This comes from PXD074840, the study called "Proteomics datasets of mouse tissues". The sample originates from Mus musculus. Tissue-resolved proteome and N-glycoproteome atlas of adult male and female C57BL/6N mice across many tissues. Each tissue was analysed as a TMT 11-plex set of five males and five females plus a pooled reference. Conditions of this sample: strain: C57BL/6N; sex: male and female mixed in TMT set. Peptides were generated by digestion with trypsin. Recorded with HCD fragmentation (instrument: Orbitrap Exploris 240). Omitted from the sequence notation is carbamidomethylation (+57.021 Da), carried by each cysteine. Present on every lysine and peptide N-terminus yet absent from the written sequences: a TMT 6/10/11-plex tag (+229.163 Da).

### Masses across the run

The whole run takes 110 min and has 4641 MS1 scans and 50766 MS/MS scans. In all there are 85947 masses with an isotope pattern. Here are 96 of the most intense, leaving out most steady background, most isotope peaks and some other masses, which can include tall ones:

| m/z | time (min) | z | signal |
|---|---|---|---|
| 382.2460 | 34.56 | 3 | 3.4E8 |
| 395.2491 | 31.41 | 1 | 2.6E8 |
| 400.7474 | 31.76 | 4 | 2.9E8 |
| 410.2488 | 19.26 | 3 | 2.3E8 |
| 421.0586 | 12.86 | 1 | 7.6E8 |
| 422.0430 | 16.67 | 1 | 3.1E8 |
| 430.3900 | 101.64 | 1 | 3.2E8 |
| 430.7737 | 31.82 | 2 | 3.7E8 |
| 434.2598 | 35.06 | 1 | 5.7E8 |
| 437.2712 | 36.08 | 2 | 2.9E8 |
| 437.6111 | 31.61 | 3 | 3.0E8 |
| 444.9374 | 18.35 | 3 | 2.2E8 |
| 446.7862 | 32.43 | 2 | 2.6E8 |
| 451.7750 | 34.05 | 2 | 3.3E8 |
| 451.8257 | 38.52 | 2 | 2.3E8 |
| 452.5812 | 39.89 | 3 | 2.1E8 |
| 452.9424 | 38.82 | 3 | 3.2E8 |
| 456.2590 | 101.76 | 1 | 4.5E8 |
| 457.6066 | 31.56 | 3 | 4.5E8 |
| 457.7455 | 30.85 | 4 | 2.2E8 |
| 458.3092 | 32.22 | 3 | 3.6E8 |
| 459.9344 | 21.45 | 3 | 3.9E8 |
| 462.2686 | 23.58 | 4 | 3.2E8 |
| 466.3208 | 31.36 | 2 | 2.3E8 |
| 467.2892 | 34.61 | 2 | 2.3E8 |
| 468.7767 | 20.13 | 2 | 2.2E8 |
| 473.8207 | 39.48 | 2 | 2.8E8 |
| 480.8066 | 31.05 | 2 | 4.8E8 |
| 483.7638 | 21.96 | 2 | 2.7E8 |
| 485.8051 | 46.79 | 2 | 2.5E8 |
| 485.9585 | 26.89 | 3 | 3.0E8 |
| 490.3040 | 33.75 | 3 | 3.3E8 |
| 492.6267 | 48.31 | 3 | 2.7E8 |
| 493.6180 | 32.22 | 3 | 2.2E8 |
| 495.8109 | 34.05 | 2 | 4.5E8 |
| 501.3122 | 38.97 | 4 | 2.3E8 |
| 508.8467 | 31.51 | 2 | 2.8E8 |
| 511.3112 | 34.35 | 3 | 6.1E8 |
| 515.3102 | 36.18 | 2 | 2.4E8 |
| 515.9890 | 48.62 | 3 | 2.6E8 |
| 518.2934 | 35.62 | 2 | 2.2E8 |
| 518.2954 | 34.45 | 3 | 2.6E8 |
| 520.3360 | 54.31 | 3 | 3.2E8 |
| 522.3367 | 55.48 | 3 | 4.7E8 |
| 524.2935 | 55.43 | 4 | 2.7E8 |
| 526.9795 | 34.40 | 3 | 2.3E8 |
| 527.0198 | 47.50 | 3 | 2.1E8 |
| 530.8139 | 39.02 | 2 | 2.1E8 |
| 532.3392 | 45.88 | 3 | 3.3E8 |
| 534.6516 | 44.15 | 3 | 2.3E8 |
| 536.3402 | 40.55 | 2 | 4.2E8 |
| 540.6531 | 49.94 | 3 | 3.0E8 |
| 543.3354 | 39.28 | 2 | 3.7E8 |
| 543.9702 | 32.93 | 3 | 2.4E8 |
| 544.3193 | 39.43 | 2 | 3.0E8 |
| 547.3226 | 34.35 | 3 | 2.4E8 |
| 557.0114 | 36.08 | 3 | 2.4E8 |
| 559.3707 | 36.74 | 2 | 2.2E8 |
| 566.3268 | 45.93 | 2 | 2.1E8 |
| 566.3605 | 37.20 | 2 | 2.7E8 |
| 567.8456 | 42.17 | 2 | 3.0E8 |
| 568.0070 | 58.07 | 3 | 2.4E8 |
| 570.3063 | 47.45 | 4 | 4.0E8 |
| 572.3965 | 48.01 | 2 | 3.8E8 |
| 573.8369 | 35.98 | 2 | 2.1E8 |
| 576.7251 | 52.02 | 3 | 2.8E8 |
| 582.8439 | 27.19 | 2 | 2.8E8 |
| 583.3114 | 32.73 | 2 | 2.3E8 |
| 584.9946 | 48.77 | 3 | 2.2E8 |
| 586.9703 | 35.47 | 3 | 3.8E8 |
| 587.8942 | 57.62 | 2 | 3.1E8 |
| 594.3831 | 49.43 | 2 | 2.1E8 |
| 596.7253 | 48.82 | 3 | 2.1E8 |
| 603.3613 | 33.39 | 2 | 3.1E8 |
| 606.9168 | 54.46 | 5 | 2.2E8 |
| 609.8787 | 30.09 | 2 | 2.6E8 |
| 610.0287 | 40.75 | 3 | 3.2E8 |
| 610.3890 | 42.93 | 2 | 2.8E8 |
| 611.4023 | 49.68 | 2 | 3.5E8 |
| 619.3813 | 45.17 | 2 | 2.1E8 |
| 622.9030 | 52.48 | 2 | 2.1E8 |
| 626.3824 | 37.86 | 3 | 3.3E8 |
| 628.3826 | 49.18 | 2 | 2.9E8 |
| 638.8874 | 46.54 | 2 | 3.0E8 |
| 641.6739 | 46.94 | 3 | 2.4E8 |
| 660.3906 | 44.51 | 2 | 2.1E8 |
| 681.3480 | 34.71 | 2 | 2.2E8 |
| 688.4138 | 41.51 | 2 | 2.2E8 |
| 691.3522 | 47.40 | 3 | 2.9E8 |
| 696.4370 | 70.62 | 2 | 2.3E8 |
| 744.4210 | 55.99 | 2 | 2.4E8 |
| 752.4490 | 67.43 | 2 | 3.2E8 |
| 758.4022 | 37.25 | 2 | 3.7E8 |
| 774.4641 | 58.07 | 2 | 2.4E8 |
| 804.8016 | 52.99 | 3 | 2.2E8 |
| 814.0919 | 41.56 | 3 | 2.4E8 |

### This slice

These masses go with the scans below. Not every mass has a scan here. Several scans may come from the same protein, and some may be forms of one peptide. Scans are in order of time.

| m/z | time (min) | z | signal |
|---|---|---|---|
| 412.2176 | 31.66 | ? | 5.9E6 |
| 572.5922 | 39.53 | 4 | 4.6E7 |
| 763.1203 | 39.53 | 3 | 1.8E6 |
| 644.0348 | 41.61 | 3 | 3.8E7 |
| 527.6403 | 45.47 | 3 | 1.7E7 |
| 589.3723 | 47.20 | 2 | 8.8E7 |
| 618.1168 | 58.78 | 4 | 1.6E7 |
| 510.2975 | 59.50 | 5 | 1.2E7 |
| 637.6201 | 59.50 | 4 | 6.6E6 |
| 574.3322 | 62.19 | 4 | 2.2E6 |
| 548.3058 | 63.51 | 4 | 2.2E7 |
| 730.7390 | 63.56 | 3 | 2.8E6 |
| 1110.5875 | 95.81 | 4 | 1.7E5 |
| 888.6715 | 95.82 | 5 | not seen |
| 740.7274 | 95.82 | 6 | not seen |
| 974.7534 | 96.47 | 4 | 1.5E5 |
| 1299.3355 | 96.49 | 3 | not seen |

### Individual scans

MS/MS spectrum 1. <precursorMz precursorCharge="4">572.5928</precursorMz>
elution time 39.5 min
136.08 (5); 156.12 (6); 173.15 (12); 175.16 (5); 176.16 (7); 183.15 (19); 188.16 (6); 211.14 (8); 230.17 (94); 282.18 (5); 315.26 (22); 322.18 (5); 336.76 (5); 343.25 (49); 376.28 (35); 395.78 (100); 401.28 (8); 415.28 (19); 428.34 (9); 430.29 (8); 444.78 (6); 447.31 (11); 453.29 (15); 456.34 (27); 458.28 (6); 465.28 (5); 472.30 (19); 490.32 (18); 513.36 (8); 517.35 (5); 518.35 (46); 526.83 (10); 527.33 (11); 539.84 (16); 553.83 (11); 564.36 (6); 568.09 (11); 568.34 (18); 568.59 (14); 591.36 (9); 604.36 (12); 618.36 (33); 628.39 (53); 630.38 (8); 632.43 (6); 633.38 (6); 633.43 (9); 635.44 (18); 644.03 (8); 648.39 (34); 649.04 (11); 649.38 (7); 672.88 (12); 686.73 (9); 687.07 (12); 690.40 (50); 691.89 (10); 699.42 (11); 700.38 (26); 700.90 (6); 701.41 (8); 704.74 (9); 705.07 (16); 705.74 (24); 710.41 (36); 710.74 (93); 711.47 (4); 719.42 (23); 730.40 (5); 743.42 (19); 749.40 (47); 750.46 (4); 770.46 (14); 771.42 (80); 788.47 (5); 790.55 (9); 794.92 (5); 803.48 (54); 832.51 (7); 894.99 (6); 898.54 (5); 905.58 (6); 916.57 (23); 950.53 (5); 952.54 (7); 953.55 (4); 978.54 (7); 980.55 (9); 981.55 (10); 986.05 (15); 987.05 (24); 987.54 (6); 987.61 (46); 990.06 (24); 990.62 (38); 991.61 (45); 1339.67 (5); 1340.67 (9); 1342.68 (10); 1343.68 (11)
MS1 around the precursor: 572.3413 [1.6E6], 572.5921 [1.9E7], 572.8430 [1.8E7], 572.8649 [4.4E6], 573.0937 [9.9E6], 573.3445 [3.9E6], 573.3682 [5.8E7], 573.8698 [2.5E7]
What it could be: {"IKENYEFN[Deamidated]GKK": "99%"}
Ions assigned:
- y3++, 395.78
- tag ion, 230.17
- b1, 343.25
- b8++, 749.40
- y1, 376.28
- b6++, 618.36
- a1, 315.26
- b3++, 415.28
- b4++, 472.30
- precursor-NH3++++, 568.34
- y4++, 453.29
- precursor-NH3++++ M+1, 568.59
- y7++, 672.88
- precursor-H2O++++, 568.09
- b5++, 553.83
- y10+++, 649.04
- y5++ M+1, 527.33
- b7++, 691.89
- y5++, 526.83
- y3, 790.55
- y6++, 591.36
- y4-NH3++, 444.78
- y4, 905.58
- Y immonium, 136.08

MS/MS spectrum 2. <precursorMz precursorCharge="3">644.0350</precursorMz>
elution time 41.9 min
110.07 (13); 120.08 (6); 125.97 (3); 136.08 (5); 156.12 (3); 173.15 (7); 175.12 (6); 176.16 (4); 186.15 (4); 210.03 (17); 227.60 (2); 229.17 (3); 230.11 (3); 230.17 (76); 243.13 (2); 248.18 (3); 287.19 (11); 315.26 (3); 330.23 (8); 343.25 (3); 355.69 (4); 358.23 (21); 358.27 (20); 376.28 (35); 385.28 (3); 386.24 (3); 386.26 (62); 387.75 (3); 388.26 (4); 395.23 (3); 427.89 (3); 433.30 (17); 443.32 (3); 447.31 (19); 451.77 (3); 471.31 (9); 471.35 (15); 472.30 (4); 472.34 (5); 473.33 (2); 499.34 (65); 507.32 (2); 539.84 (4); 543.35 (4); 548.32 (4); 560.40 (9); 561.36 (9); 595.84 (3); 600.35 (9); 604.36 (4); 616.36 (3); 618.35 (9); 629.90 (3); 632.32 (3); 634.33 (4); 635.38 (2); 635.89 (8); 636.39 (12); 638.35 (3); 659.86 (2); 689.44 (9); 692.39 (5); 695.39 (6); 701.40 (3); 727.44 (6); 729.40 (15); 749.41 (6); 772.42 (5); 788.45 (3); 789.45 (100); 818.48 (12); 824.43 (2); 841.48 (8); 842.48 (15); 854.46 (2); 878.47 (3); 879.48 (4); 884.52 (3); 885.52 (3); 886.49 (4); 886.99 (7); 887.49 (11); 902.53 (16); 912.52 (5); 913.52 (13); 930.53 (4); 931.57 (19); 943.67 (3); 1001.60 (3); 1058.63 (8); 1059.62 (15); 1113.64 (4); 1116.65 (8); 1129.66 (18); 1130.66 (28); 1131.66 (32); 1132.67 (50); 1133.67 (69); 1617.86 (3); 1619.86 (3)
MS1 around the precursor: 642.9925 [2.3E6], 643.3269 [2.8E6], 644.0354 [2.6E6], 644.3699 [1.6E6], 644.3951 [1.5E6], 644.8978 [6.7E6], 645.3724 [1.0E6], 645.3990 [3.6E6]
Compared with scan 1, this peptide measures about 357.26 Da lighter. Recurring here: that scan's b1, b4++, b6++, b8++ and y1. Moved by the same mass: that scan's y3 to 433.30 (y2 here), y4 to 548.32 (y3 here).
What it could be: {"IKENYEFN[Deamidated]GK": "85%"}
Ions assigned:
- tag ion, 230.17
- y1, 376.28
- y1-H2O, 358.27
- y2, 433.30
- b6++, 618.35
- F immonium, 120.08
- b8++, 749.41
- y4, 695.39
- Y immonium, 136.08
- y3, 548.32
- b4++, 472.30
- a1, 315.26
- b1, 343.25
- precursor-NH3+++, 638.35
- y5, 824.43

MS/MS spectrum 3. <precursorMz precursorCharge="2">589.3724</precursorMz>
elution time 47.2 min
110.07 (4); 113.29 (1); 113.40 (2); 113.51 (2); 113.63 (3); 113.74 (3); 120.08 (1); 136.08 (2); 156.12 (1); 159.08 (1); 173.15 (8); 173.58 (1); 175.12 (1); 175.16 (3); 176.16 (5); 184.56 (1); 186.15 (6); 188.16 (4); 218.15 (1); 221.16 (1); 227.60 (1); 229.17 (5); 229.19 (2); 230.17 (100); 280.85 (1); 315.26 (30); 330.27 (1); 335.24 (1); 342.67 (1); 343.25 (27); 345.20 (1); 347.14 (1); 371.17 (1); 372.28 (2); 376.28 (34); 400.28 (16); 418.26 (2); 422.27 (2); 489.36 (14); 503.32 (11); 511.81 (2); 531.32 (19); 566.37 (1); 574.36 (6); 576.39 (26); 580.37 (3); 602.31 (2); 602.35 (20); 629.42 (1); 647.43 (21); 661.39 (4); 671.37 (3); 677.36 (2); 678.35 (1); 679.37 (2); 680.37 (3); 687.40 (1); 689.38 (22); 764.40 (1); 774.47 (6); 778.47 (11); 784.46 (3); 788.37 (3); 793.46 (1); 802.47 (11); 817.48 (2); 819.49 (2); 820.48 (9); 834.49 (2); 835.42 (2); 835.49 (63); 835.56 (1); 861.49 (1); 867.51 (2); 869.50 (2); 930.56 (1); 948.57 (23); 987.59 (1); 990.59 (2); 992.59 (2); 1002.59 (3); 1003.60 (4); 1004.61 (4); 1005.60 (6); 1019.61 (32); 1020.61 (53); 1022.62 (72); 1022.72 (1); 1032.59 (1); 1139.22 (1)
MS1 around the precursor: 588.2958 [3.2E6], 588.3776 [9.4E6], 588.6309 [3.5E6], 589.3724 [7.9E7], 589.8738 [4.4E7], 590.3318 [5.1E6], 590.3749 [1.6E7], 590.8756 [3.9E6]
What it could be: {"IGMASLK": "99%"}
Ions assigned:
- tag ion, 230.17
- y6, 835.49
- y1, 376.28
- a1, 315.26
- b1, 343.25
- y3, 576.39
- b5, 689.38
- y4, 647.43
- b4, 602.35
- b3, 531.32
- b2, 400.28
- y2, 489.36
- a3, 503.32
- y5, 778.47
- b6, 802.47
- a4, 574.36
- a6, 774.47
- a5, 661.39
- b6-H2O, 784.46
- precursor-H2O++, 580.37
- b5-H2O, 671.37
- a2, 372.28
- y6-H2O, 817.48
- y4-H2O, 629.42
- int GMAS, 347.14
- int AS, 159.08

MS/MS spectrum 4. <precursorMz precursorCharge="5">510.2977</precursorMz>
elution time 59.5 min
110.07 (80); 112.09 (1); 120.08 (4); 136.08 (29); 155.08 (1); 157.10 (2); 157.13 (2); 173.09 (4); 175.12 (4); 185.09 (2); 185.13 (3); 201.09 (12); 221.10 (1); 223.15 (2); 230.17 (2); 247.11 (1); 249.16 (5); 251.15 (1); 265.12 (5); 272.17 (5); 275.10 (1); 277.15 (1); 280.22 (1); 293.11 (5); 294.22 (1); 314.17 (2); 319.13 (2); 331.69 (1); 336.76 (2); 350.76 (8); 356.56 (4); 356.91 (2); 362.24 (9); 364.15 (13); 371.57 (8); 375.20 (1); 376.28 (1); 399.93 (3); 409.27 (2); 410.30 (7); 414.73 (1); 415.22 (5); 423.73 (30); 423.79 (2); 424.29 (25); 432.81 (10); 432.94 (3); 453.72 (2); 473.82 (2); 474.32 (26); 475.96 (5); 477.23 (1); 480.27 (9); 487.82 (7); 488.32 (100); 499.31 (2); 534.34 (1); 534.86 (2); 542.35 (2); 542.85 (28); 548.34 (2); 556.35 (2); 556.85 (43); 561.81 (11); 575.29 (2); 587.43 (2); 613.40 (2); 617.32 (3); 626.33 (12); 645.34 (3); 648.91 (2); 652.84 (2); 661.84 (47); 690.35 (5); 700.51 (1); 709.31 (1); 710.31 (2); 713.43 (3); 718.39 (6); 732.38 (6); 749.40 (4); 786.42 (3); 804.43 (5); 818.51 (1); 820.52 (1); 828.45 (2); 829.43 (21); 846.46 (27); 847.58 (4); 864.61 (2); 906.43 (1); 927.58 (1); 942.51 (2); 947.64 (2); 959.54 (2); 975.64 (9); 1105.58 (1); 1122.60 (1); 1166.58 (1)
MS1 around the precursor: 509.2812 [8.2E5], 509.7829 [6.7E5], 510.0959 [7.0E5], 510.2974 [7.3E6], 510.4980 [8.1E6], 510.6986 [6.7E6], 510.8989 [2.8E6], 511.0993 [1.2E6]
What it could be: {"KLFQHIAEYLPSYARPR": "99%"}
Ions assigned:
- b4++, 488.32
- H immonium, 110.07
- y11++, 661.84
- b5++, 556.85
- y7++, 423.73
- Y immonium, 136.08
- y7, 846.46
- b3++, 424.29
- y7-NH3, 829.43
- int AEY, 364.15
- int AE, 201.09
- y10++, 626.33
- y9++, 561.81
- y8++, 480.27
- b4, 975.64
- b2++, 350.76
- b5+++, 371.57
- y12++, 718.39
- y6-NH3, 732.38
- y2, 272.17
- y7-NH3++, 415.22
- int EY, 293.11
- int YL-CO, 249.16
- int EY-CO, 265.12
- b8+++, 475.96
- y6, 749.40
- b3, 847.58
- int AE-CO, 173.09
- F immonium, 120.08
- y1, 175.12
- y10-H2O++, 617.32
- b7+++, 432.94
- int IA, 185.13
- b8++, 713.43
- y5-NH3, 645.34
- int PSYAR, 575.29
- b6++, 613.40
- y4, 499.31
- b7++, 648.91
- y7-H2O, 828.45
- int IA-CO, 157.13
- y8, 959.54
- y8-NH3, 942.51
- a4, 947.64
- b5-NH3++, 548.34
- b1, 587.43
- b6+++, 409.27
- int HI-CO, 223.15
- int IAE, 314.17
- int PS, 185.09
- y11-H2O++, 652.84
- tag ion, 230.17
- int PS-CO, 157.10
- R-NH3 immonium, 112.09
- y7-H2O++, 414.73
- int IAEY, 477.23
- int EY-H2O, 275.10
- y9, 1122.60
- b2, 700.51
- y9-NH3, 1105.58
- b1++, 294.22
- int YL, 277.15
- y6++, 375.20
- y5++, 331.69
- int HI, 251.15

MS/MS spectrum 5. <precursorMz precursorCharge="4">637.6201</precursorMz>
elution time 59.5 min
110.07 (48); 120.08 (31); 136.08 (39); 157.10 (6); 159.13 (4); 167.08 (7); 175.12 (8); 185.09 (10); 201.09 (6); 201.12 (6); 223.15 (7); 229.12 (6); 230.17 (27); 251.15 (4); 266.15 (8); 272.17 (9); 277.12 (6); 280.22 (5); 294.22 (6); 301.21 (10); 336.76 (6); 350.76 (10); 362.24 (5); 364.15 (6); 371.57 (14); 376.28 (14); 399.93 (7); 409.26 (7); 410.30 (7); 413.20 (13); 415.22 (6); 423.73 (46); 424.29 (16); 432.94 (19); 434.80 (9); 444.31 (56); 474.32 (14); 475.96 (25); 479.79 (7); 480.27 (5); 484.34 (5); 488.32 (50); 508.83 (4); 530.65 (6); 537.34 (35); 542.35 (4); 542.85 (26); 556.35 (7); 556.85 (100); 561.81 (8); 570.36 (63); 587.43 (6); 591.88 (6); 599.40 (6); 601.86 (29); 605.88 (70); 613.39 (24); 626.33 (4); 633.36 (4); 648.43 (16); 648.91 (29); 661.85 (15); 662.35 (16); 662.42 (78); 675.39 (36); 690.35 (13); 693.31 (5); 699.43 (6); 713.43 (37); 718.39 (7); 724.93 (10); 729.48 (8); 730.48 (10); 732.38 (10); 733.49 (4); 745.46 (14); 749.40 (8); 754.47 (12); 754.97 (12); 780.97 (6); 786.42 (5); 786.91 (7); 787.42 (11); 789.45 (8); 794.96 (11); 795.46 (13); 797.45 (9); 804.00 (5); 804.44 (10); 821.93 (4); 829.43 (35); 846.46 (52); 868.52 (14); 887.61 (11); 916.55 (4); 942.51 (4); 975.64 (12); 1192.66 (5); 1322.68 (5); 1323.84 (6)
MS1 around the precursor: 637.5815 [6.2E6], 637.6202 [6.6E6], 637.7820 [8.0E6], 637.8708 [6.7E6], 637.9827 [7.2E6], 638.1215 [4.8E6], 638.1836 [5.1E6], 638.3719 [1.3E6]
Same neutral mass as scan 4, in a different charge state and at about the same time. The peaks in common include that scan's y6, y7, y7++, y8++, y9++, y10++, y11++ and y12++.
What it could be: {"KLFQHIAEYLPSYARPR": "99%"}
Ions assigned:
- b5++, 556.85
- y7, 846.46
- b4++, 488.32
- H immonium, 110.07
- y7++, 423.73
- Y immonium, 136.08
- b8++, 713.43
- y7-NH3, 829.43
- F immonium, 120.08
- b7++, 648.91
- tag ion, 230.17
- b8+++, 475.96
- b6++, 613.39
- b7+++, 432.94
- y11++ M+1, 662.35
- b3++, 424.29
- y11++, 661.85
- b5+++, 371.57
- b9++ M+1, 795.46
- b4, 975.64
- y13++ M+1, 787.42
- b9++, 794.96
- b2++, 350.76
- y6-NH3, 732.38
- int PS, 185.09
- y2, 272.17
- y1, 175.12
- y9++, 561.81
- y6, 749.40
- int HI-CO, 223.15
- b6+++, 409.26
- int PS-H2O, 167.08
- y13++, 786.91
- y12++, 718.39
- int PS-CO, 157.10
- int AE, 201.09
- b1++, 294.22
- b1, 587.43
- y7-NH3++, 415.22
- int AEY, 364.15
- y8++, 480.27
- y11, 1322.68
- y8-NH3, 942.51
- precursor-NH3++++, 633.36
- y10++, 626.33
- int HI, 251.15

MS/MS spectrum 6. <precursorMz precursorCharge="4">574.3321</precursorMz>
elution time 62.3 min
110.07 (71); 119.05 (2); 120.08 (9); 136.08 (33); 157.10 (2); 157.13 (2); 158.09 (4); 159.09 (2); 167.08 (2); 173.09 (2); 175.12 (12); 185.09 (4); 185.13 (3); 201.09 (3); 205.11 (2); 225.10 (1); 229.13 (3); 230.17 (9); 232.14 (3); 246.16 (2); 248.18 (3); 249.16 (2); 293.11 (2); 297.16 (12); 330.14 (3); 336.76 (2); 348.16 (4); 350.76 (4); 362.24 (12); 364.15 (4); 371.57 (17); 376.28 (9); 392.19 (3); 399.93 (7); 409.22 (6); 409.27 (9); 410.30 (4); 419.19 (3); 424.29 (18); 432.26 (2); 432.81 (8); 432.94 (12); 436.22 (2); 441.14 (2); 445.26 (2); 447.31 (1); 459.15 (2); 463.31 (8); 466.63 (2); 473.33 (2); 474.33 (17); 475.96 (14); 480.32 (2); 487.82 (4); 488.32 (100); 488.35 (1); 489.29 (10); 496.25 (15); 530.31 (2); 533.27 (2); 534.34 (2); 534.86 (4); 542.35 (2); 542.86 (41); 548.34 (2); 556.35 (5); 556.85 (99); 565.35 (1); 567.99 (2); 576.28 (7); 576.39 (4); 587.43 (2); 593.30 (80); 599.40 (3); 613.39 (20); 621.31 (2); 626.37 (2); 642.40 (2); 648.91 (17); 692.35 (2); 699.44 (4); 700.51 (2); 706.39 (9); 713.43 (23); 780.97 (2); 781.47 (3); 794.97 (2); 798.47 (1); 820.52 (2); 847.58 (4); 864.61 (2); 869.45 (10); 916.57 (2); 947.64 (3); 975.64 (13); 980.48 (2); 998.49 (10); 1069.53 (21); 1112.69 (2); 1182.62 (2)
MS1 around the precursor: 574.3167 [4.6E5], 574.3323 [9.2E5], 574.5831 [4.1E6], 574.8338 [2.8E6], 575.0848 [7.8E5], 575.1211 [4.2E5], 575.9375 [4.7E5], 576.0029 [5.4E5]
Compared with scan 5, this peptide measures about 253.15 Da lighter. Recurring here: scan 5's b6++, b6+++, b7++, b7+++, b8++, b8+++, b9++ and y1. Shifted by that mass, divided by the ion's charge: that scan's y6 to 496.25 (y4 here), y7 to 593.30 (y5 here), y7++ to 297.16 (y5++ here), y11 to 1069.53 (y9 here).
What it could be: {"KLFQHIAEYLPSYAR": "99%"}
Ions assigned:
- b4++, 488.32
- b5++, 556.85
- y5, 593.30
- H immonium, 110.07
- Y immonium, 136.08
- b8++, 713.43
- y9, 1069.53
- b6++, 613.39
- b3++, 424.29
- b7++, 648.91
- b5+++, 371.57
- y4, 496.25
- b8+++, 475.96
- b4, 975.64
- b7+++, 432.94
- y5++, 297.16
- y1, 175.12
- y7, 869.45
- y8, 998.49
- b6+++, 409.27
- F immonium, 120.08
- y6, 706.39
- tag ion, 230.17
- y5-NH3, 576.28
- y3, 409.22
- b3, 847.58
- int PSY, 348.16
- int PS, 185.09
- b2++, 350.76
- int AEY, 364.15
- y1-NH3, 158.09
- y3-NH3, 392.19
- int PSY-H2O, 330.14
- y2-NH3, 229.13
- int AE, 201.09
- int IA, 185.13
- a4, 947.64
- int PSYA, 419.19
- b5-NH3++, 548.34
- int IA-CO, 157.13
- b9++, 794.97
- int PS-CO, 157.10
- int PS-H2O, 167.08
- y2, 246.16
- int AE-CO, 173.09
- b1, 587.43
- b9+++, 530.31
- y10, 1182.62
- y8-H2O, 980.48
- b2, 700.51
- b5, 1112.69
- int EY, 293.11

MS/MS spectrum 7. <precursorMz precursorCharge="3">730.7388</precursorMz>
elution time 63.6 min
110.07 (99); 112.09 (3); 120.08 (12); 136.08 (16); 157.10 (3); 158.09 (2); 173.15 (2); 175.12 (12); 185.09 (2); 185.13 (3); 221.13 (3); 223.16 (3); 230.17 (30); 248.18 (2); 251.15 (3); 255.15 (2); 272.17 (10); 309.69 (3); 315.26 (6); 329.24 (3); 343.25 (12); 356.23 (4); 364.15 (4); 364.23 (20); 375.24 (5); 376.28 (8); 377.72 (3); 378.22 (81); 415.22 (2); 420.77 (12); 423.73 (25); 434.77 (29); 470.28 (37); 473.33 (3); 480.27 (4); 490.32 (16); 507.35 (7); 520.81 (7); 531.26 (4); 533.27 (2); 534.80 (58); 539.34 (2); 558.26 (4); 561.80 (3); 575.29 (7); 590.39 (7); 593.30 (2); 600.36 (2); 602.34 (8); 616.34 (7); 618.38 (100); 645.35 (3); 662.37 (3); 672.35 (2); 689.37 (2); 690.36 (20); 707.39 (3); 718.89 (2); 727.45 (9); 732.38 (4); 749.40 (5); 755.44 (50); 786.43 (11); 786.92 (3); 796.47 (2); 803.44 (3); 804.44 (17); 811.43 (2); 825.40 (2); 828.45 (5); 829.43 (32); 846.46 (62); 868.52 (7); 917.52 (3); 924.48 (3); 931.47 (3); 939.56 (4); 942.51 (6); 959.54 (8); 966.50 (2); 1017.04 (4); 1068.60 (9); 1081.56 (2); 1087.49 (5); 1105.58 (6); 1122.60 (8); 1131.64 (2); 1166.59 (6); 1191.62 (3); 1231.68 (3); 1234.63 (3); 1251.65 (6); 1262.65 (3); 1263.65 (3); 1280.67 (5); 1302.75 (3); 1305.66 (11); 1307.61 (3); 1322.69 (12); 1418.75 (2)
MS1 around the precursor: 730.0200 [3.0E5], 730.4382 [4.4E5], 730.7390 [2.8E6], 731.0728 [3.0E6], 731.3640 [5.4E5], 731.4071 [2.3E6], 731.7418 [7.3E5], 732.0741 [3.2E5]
Against scan 5, this peptide measures about 357.26 Da lighter. Recurring here: that scan's y2, y6, y7, y7++, y8++, y9++, y11 and y13++. Moved by the same mass, divided by the ion's charge: scan 5's b4 to 618.38 (b3 here), b5++ to 378.22 (b4++ here), b6++ to 434.77 (b5++ here), b7++ to 470.28 (b6++ here), b8++ to 534.80 (b7++ here).
What it could be: {"LFQHIAEYLPSYARPR": "99%"}
Ions assigned:
- b3, 618.38
- H immonium, 110.07
- b4++, 378.22
- y7, 846.46
- b7++, 534.80
- b4, 755.44
- b6++, 470.28
- y7-NH3, 829.43
- tag ion, 230.17
- b5++, 434.77
- y7++, 423.73
- Y immonium, 136.08
- b2, 490.32
- y1, 175.12
- y11, 1322.69
- F immonium, 120.08
- b1, 343.25
- y11-NH3, 1305.66
- y2, 272.17
- a4, 727.45
- b7, 1068.60
- y8, 959.54
- y9, 1122.60
- a3, 590.39
- b5, 868.52
- int PSYAR, 575.29
- b8++, 616.34
- y9-NH3, 1105.58
- y8-NH3, 942.51
- a1, 315.26
- y10, 1251.65
- y7-H2O, 828.45
- y6, 749.40
- y8++, 480.27
- b6, 939.56
- y6-NH3, 732.38
- int AEY, 364.15
- int IA, 185.13
- y10-NH3, 1234.63
- y9++, 561.80
- R-NH3 immonium, 112.09
- y5, 662.37
- int PS-CO, 157.10
- int HI, 251.15
- int HI-CO, 223.16
- y15++, 924.48
- y13++, 786.92
- y5-NH3, 645.35
- y1-NH3, 158.09
- y12-NH3, 1418.75
- y2-NH3, 255.15
- int PSYARP, 672.35
- y7-NH3++, 415.22
- int PS, 185.09

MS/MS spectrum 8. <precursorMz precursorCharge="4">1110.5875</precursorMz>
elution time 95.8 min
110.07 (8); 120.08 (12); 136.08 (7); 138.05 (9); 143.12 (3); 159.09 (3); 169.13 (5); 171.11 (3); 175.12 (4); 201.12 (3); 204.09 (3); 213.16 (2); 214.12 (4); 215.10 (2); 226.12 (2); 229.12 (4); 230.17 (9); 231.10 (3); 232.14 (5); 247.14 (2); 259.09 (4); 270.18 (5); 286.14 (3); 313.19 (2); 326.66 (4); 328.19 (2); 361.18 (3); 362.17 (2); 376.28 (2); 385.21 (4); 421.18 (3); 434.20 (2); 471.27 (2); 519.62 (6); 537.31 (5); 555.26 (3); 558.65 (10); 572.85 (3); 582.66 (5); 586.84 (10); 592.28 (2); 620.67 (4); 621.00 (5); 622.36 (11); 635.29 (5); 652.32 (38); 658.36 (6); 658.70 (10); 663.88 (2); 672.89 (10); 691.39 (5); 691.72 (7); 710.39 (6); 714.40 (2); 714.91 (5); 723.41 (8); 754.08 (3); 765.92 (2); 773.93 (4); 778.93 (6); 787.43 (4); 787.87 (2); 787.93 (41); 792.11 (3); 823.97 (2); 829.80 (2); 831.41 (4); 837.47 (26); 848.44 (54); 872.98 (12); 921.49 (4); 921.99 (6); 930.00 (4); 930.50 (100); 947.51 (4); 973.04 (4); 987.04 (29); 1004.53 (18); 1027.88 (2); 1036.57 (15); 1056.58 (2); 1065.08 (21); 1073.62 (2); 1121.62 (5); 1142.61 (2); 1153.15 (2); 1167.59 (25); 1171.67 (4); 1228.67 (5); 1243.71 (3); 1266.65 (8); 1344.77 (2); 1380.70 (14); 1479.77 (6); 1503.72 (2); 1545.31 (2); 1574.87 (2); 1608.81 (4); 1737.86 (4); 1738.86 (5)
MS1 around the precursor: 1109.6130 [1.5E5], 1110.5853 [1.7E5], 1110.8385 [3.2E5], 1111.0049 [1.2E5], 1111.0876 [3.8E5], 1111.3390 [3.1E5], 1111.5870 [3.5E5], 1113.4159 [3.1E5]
What it could be: {"WKGENVATTEVADIVGLVDFVEEVNVYGVPVPGHEGR": "99%"}
Ions assigned:
- b13++, 930.50
- y8, 848.44
- b10++, 787.93
- y6, 652.32
- b14++, 987.04
- b11++, 837.47
- y11, 1167.59
- b16++, 1065.08
- y10, 1004.53
- b15++, 1036.57
- y13, 1380.70
- F immonium, 120.08
- b12++, 872.98
- b7++, 622.36
- b6++, 586.84
- b8++, 672.89
- tag ion, 230.17
- H immonium, 110.07
- y12, 1266.65
- b9++, 723.41
- Y immonium, 136.08
- b10-H2O++, 778.93
- y14, 1479.77
- b13-NH3++, 921.99
- y6-NH3, 635.29
- b19++, 1228.67
- int IVG, 270.18
- y16 M+1, 1738.86
- y2, 232.14
- b17++, 1121.62
- b5++, 537.31
- int DIVG, 385.21
- y6++, 326.66
- y9, 947.51
- int EV, 229.12
- int NV, 214.12
- b13-H2O++, 921.49
- y15, 1608.81
- y1, 175.12
- y16, 1737.86
- y8-NH3, 831.41
- int EE, 259.09
- int VA-CO, 143.12
- y3, 361.18
- int EV-CO, 201.12
- b7, 1243.71
- int VA, 171.11
- int TE, 231.10
- W immonium, 159.09
- y5, 555.26
- int PGHE, 421.18
- int VAD, 286.14
- int DIV, 328.19
- b8-H2O++, 663.88
- b5-NH3, 1056.58
- int VDF, 362.17
- b8, 1344.77
- int IV, 213.16
- int FV, 247.14
- int NVYG, 434.20
- b5, 1073.62
- b9-H2O++, 714.40
- int VNV, 313.19
- int VD, 215.10

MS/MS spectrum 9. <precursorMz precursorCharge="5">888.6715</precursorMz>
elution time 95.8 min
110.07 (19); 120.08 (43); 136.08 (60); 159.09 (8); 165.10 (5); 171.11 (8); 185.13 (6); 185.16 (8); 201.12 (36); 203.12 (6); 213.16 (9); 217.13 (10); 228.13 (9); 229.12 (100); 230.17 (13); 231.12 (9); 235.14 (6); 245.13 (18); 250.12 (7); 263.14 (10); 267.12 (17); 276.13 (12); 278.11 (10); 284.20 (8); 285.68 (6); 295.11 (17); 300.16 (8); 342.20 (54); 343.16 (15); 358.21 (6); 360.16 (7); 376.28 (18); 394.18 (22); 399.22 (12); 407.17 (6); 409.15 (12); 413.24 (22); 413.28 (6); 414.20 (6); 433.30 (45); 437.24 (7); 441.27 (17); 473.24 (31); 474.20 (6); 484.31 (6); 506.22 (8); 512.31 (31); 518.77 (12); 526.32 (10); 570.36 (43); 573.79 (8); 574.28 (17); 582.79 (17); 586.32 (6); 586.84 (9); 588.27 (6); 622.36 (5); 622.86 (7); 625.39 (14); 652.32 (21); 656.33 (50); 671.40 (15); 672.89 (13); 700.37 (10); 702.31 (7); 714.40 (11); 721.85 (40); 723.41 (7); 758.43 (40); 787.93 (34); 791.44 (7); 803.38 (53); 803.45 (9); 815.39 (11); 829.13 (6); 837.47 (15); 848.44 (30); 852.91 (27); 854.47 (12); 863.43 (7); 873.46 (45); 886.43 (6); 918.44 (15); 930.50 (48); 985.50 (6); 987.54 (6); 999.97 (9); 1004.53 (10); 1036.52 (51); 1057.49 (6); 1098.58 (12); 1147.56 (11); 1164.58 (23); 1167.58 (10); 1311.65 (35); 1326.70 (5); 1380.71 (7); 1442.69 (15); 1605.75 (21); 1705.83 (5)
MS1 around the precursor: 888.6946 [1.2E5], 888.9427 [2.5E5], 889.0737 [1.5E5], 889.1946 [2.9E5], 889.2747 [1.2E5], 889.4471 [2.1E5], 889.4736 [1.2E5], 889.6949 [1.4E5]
Same neutral mass as scan 8, in a different charge state and at about the same time. The peaks in common include scan 8's b10++, b11++, b13++, y6, y8, y10, y11 and y13.
What it could be: {"WKGENVATTEVADIVGLVDFVEEVNVYGVPVPGHEGR": "90%"}
Ions assigned:
- Y immonium, 136.08
- b13++, 930.50
- F immonium, 120.08
- b10++, 787.93
- y8, 848.44
- y6, 652.32
- H immonium, 110.07
- int ENV, 343.16
- b11++, 837.47
- tag ion, 230.17
- b8++, 672.89
- int VADI, 399.22
- b9-H2O++, 714.40
- y11, 1167.58
- y10, 1004.53
- b6++, 586.84
- W immonium, 159.09
- int EVA, 300.16
- b9++, 723.41
- b7++ M+1, 622.86
- y13, 1380.71
- int ENVA, 414.20
- b7++, 622.36

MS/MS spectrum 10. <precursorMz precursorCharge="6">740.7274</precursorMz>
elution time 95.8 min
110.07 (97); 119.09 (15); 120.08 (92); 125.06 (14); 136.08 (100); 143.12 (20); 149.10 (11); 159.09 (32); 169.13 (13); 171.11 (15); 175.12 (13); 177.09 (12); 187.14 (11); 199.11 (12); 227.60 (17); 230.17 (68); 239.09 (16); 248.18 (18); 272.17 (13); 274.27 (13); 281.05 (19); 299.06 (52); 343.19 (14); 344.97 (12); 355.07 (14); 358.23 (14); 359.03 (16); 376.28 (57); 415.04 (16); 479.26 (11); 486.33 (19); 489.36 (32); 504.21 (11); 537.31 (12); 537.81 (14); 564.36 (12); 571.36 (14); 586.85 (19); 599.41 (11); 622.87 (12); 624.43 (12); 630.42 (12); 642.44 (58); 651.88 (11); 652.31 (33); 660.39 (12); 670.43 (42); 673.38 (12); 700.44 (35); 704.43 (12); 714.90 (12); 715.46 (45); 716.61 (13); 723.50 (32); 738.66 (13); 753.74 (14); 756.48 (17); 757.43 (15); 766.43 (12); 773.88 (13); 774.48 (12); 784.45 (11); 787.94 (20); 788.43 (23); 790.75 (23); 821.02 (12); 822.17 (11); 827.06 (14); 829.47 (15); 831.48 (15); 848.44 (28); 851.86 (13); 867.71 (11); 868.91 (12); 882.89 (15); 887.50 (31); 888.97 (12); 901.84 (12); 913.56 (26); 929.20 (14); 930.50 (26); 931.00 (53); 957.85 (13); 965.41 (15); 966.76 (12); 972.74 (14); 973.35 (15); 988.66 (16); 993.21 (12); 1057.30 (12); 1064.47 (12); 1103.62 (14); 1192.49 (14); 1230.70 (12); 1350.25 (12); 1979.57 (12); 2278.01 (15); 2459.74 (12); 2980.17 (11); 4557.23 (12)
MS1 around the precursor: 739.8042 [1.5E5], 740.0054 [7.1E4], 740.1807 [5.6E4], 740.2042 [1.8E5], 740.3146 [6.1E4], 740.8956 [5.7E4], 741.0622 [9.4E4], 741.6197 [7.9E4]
Same neutral mass as scan 8, in a different charge state and at about the same time. The peaks in common include scan 8's b5++, b6++, b10++, b13++, y1, y6 and y8.
What it could be: {"WKGENVATTEVADIVGLVDFVEEVNVYGVPVPGHEGR": "60%"}
Ions assigned:
- Y immonium, 136.08
- H immonium, 110.07
- F immonium, 120.08
- tag ion, 230.17
- b13++ M+1, 931.00
- y6, 652.31
- W immonium, 159.09
- y8, 848.44
- b13++, 930.50
- b10++, 787.94
- b6++, 586.85
- b2-NH3, 756.48
- b5++ M+1, 537.81
- y1, 175.12
- b5++, 537.31
- b9-NH3++, 714.90

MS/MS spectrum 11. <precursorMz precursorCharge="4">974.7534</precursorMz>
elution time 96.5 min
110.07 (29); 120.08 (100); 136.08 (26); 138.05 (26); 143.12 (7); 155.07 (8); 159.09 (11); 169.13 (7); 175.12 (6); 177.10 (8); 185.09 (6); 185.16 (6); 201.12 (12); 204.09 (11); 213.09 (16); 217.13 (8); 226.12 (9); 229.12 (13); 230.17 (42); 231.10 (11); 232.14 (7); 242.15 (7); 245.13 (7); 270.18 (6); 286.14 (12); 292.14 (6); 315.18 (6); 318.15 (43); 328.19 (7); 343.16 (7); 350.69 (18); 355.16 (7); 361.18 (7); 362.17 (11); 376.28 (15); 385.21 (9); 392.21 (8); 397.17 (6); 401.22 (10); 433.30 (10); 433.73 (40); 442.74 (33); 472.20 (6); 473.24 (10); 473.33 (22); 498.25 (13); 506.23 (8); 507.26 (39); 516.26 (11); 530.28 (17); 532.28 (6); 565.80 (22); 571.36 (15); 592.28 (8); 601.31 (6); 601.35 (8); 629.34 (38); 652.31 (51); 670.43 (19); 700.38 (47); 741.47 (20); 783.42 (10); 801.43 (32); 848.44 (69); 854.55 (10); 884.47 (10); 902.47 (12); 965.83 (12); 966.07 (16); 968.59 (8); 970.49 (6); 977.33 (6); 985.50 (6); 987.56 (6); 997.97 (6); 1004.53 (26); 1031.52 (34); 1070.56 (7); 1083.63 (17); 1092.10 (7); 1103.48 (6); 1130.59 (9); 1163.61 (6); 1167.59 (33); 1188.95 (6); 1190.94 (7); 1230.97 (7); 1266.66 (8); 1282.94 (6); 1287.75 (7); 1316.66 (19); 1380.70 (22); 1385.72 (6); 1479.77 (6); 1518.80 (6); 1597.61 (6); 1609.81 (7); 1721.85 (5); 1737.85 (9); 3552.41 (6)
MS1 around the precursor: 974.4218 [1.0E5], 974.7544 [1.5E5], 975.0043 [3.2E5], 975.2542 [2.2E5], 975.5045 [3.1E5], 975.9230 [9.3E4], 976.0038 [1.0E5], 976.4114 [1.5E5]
Relative to scan 8, this peptide measures about 543.34 Da lighter. The peaks in common include that scan's y6, y8, y10, y11, y12, y13, y14 and y16. Moved by the same mass: scan 8's b5 to 530.28 (b3 here), b7 to 700.38 (b5 here), b8 to 801.43 (b6 here).
What it could be: {"GENVATTEVADIVGLVDFVEEVNVYGVPVPGHEGR": "99%"}
Ions assigned:
- F immonium, 120.08
- y8, 848.44
- y6, 652.31
- b5, 700.38
- y6-NH3++, 318.15
- tag ion, 230.17
- b4, 629.34
- b8, 1031.52
- y11, 1167.59
- b6, 801.43
- H immonium, 110.07
- Y immonium, 136.08
- y10, 1004.53
- y13, 1380.70
- b11, 1316.66
- b3, 530.28
- int TE-H2O, 213.09
- int EV, 229.12
- int VAD, 286.14
- b7, 902.47
- int EV-CO, 201.12
- int VDF, 362.17
- int TE, 231.10
- b7-H2O, 884.47
- b6-H2O, 783.42
- y16, 1737.85
- b9, 1130.59
- int DIVG, 385.21
- y12, 1266.66
- a4, 601.35
- y2, 232.14
- int DIV, 328.19
- int ENV, 343.16
- y3, 361.18
- y1, 175.12
- int IVG, 270.18
- y14, 1479.77
- int EEVN, 472.20
- precursor-NH3++++, 970.49
- int PGH, 292.14

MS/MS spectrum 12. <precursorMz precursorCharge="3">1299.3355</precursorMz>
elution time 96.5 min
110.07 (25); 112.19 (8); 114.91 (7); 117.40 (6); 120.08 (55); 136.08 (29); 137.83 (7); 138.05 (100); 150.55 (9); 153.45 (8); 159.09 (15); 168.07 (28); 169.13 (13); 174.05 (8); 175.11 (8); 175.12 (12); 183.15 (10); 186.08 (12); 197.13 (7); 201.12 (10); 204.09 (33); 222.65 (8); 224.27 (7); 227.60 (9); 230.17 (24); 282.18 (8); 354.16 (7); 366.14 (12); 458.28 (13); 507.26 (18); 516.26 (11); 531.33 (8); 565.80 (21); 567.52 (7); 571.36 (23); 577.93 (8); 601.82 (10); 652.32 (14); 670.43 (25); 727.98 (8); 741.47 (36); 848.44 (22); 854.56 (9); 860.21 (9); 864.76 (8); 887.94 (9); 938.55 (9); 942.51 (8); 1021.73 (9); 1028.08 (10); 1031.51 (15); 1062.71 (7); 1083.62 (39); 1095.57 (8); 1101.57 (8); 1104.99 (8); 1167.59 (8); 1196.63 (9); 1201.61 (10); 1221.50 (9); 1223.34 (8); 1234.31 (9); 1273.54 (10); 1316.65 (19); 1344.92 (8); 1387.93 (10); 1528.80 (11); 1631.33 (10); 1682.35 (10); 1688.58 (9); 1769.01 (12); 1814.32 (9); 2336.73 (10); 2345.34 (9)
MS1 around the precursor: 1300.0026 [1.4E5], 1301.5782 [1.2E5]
Same neutral mass as scan 11, in a different charge state and at about the same time. The peaks in common include that scan's b8, b11, y1, y6, y8 and y11.
What it could be: {"GENVATTEVADIVGLVDFVEEVNVYGVPVPGHEGR": "60%"}
Ions assigned:
- F immonium, 120.08
- Y immonium, 136.08
- H immonium, 110.07
- tag ion, 230.17
- y8, 848.44
- b11, 1316.65
- b8, 1031.51
- y6, 652.32
- y1, 175.12
- b13, 1528.80
- b10, 1201.61
- y11, 1167.59

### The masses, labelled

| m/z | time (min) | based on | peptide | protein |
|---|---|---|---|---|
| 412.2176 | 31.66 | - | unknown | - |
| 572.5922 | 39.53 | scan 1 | IKENYEFN[Deamidated]GKK | Slc27a2 |
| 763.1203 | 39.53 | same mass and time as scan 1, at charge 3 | IKENYEFN[Deamidated]GKK | Slc27a2 |
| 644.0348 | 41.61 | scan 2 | IKENYEFN[Deamidated]GK | Slc27a2 |
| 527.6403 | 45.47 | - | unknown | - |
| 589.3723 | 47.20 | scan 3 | IGMASLK | Slc27a2 |
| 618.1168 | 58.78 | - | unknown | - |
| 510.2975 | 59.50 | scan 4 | KLFQHIAEYLPSYARPR | Slc27a2 |
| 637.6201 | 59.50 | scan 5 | KLFQHIAEYLPSYARPR | Slc27a2 |
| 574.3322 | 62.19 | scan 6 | KLFQHIAEYLPSYAR | Slc27a2 |
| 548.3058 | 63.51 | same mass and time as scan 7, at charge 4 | LFQHIAEYLPSYARPR | Slc27a2 |
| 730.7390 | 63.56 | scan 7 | LFQHIAEYLPSYARPR | Slc27a2 |
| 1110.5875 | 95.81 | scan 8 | WKGENVATTEVADIVGLVDFVEEVNVYGVPVPGHEGR | Slc27a2 |
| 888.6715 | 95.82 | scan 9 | WKGENVATTEVADIVGLVDFVEEVNVYGVPVPGHEGR | Slc27a2 |
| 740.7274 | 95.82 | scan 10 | WKGENVATTEVADIVGLVDFVEEVNVYGVPVPGHEGR (uncertain) | Slc27a2, if the peptide is right |
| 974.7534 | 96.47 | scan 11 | GENVATTEVADIVGLVDFVEEVNVYGVPVPGHEGR | Slc27a2 |
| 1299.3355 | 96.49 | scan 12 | GENVATTEVADIVGLVDFVEEVNVYGVPVPGHEGR (uncertain) | Slc27a2, if the peptide is right |

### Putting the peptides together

- Scans 1, 2, 3, 4, 5, 6, 7, 8, 9 and 11: 8 peptides of Long-chain fatty acid transport protein 2 (Slc27a2, O35488). These scans cover residues 487-557 of its 620 residues. Scans 10 and 12 may belong here too.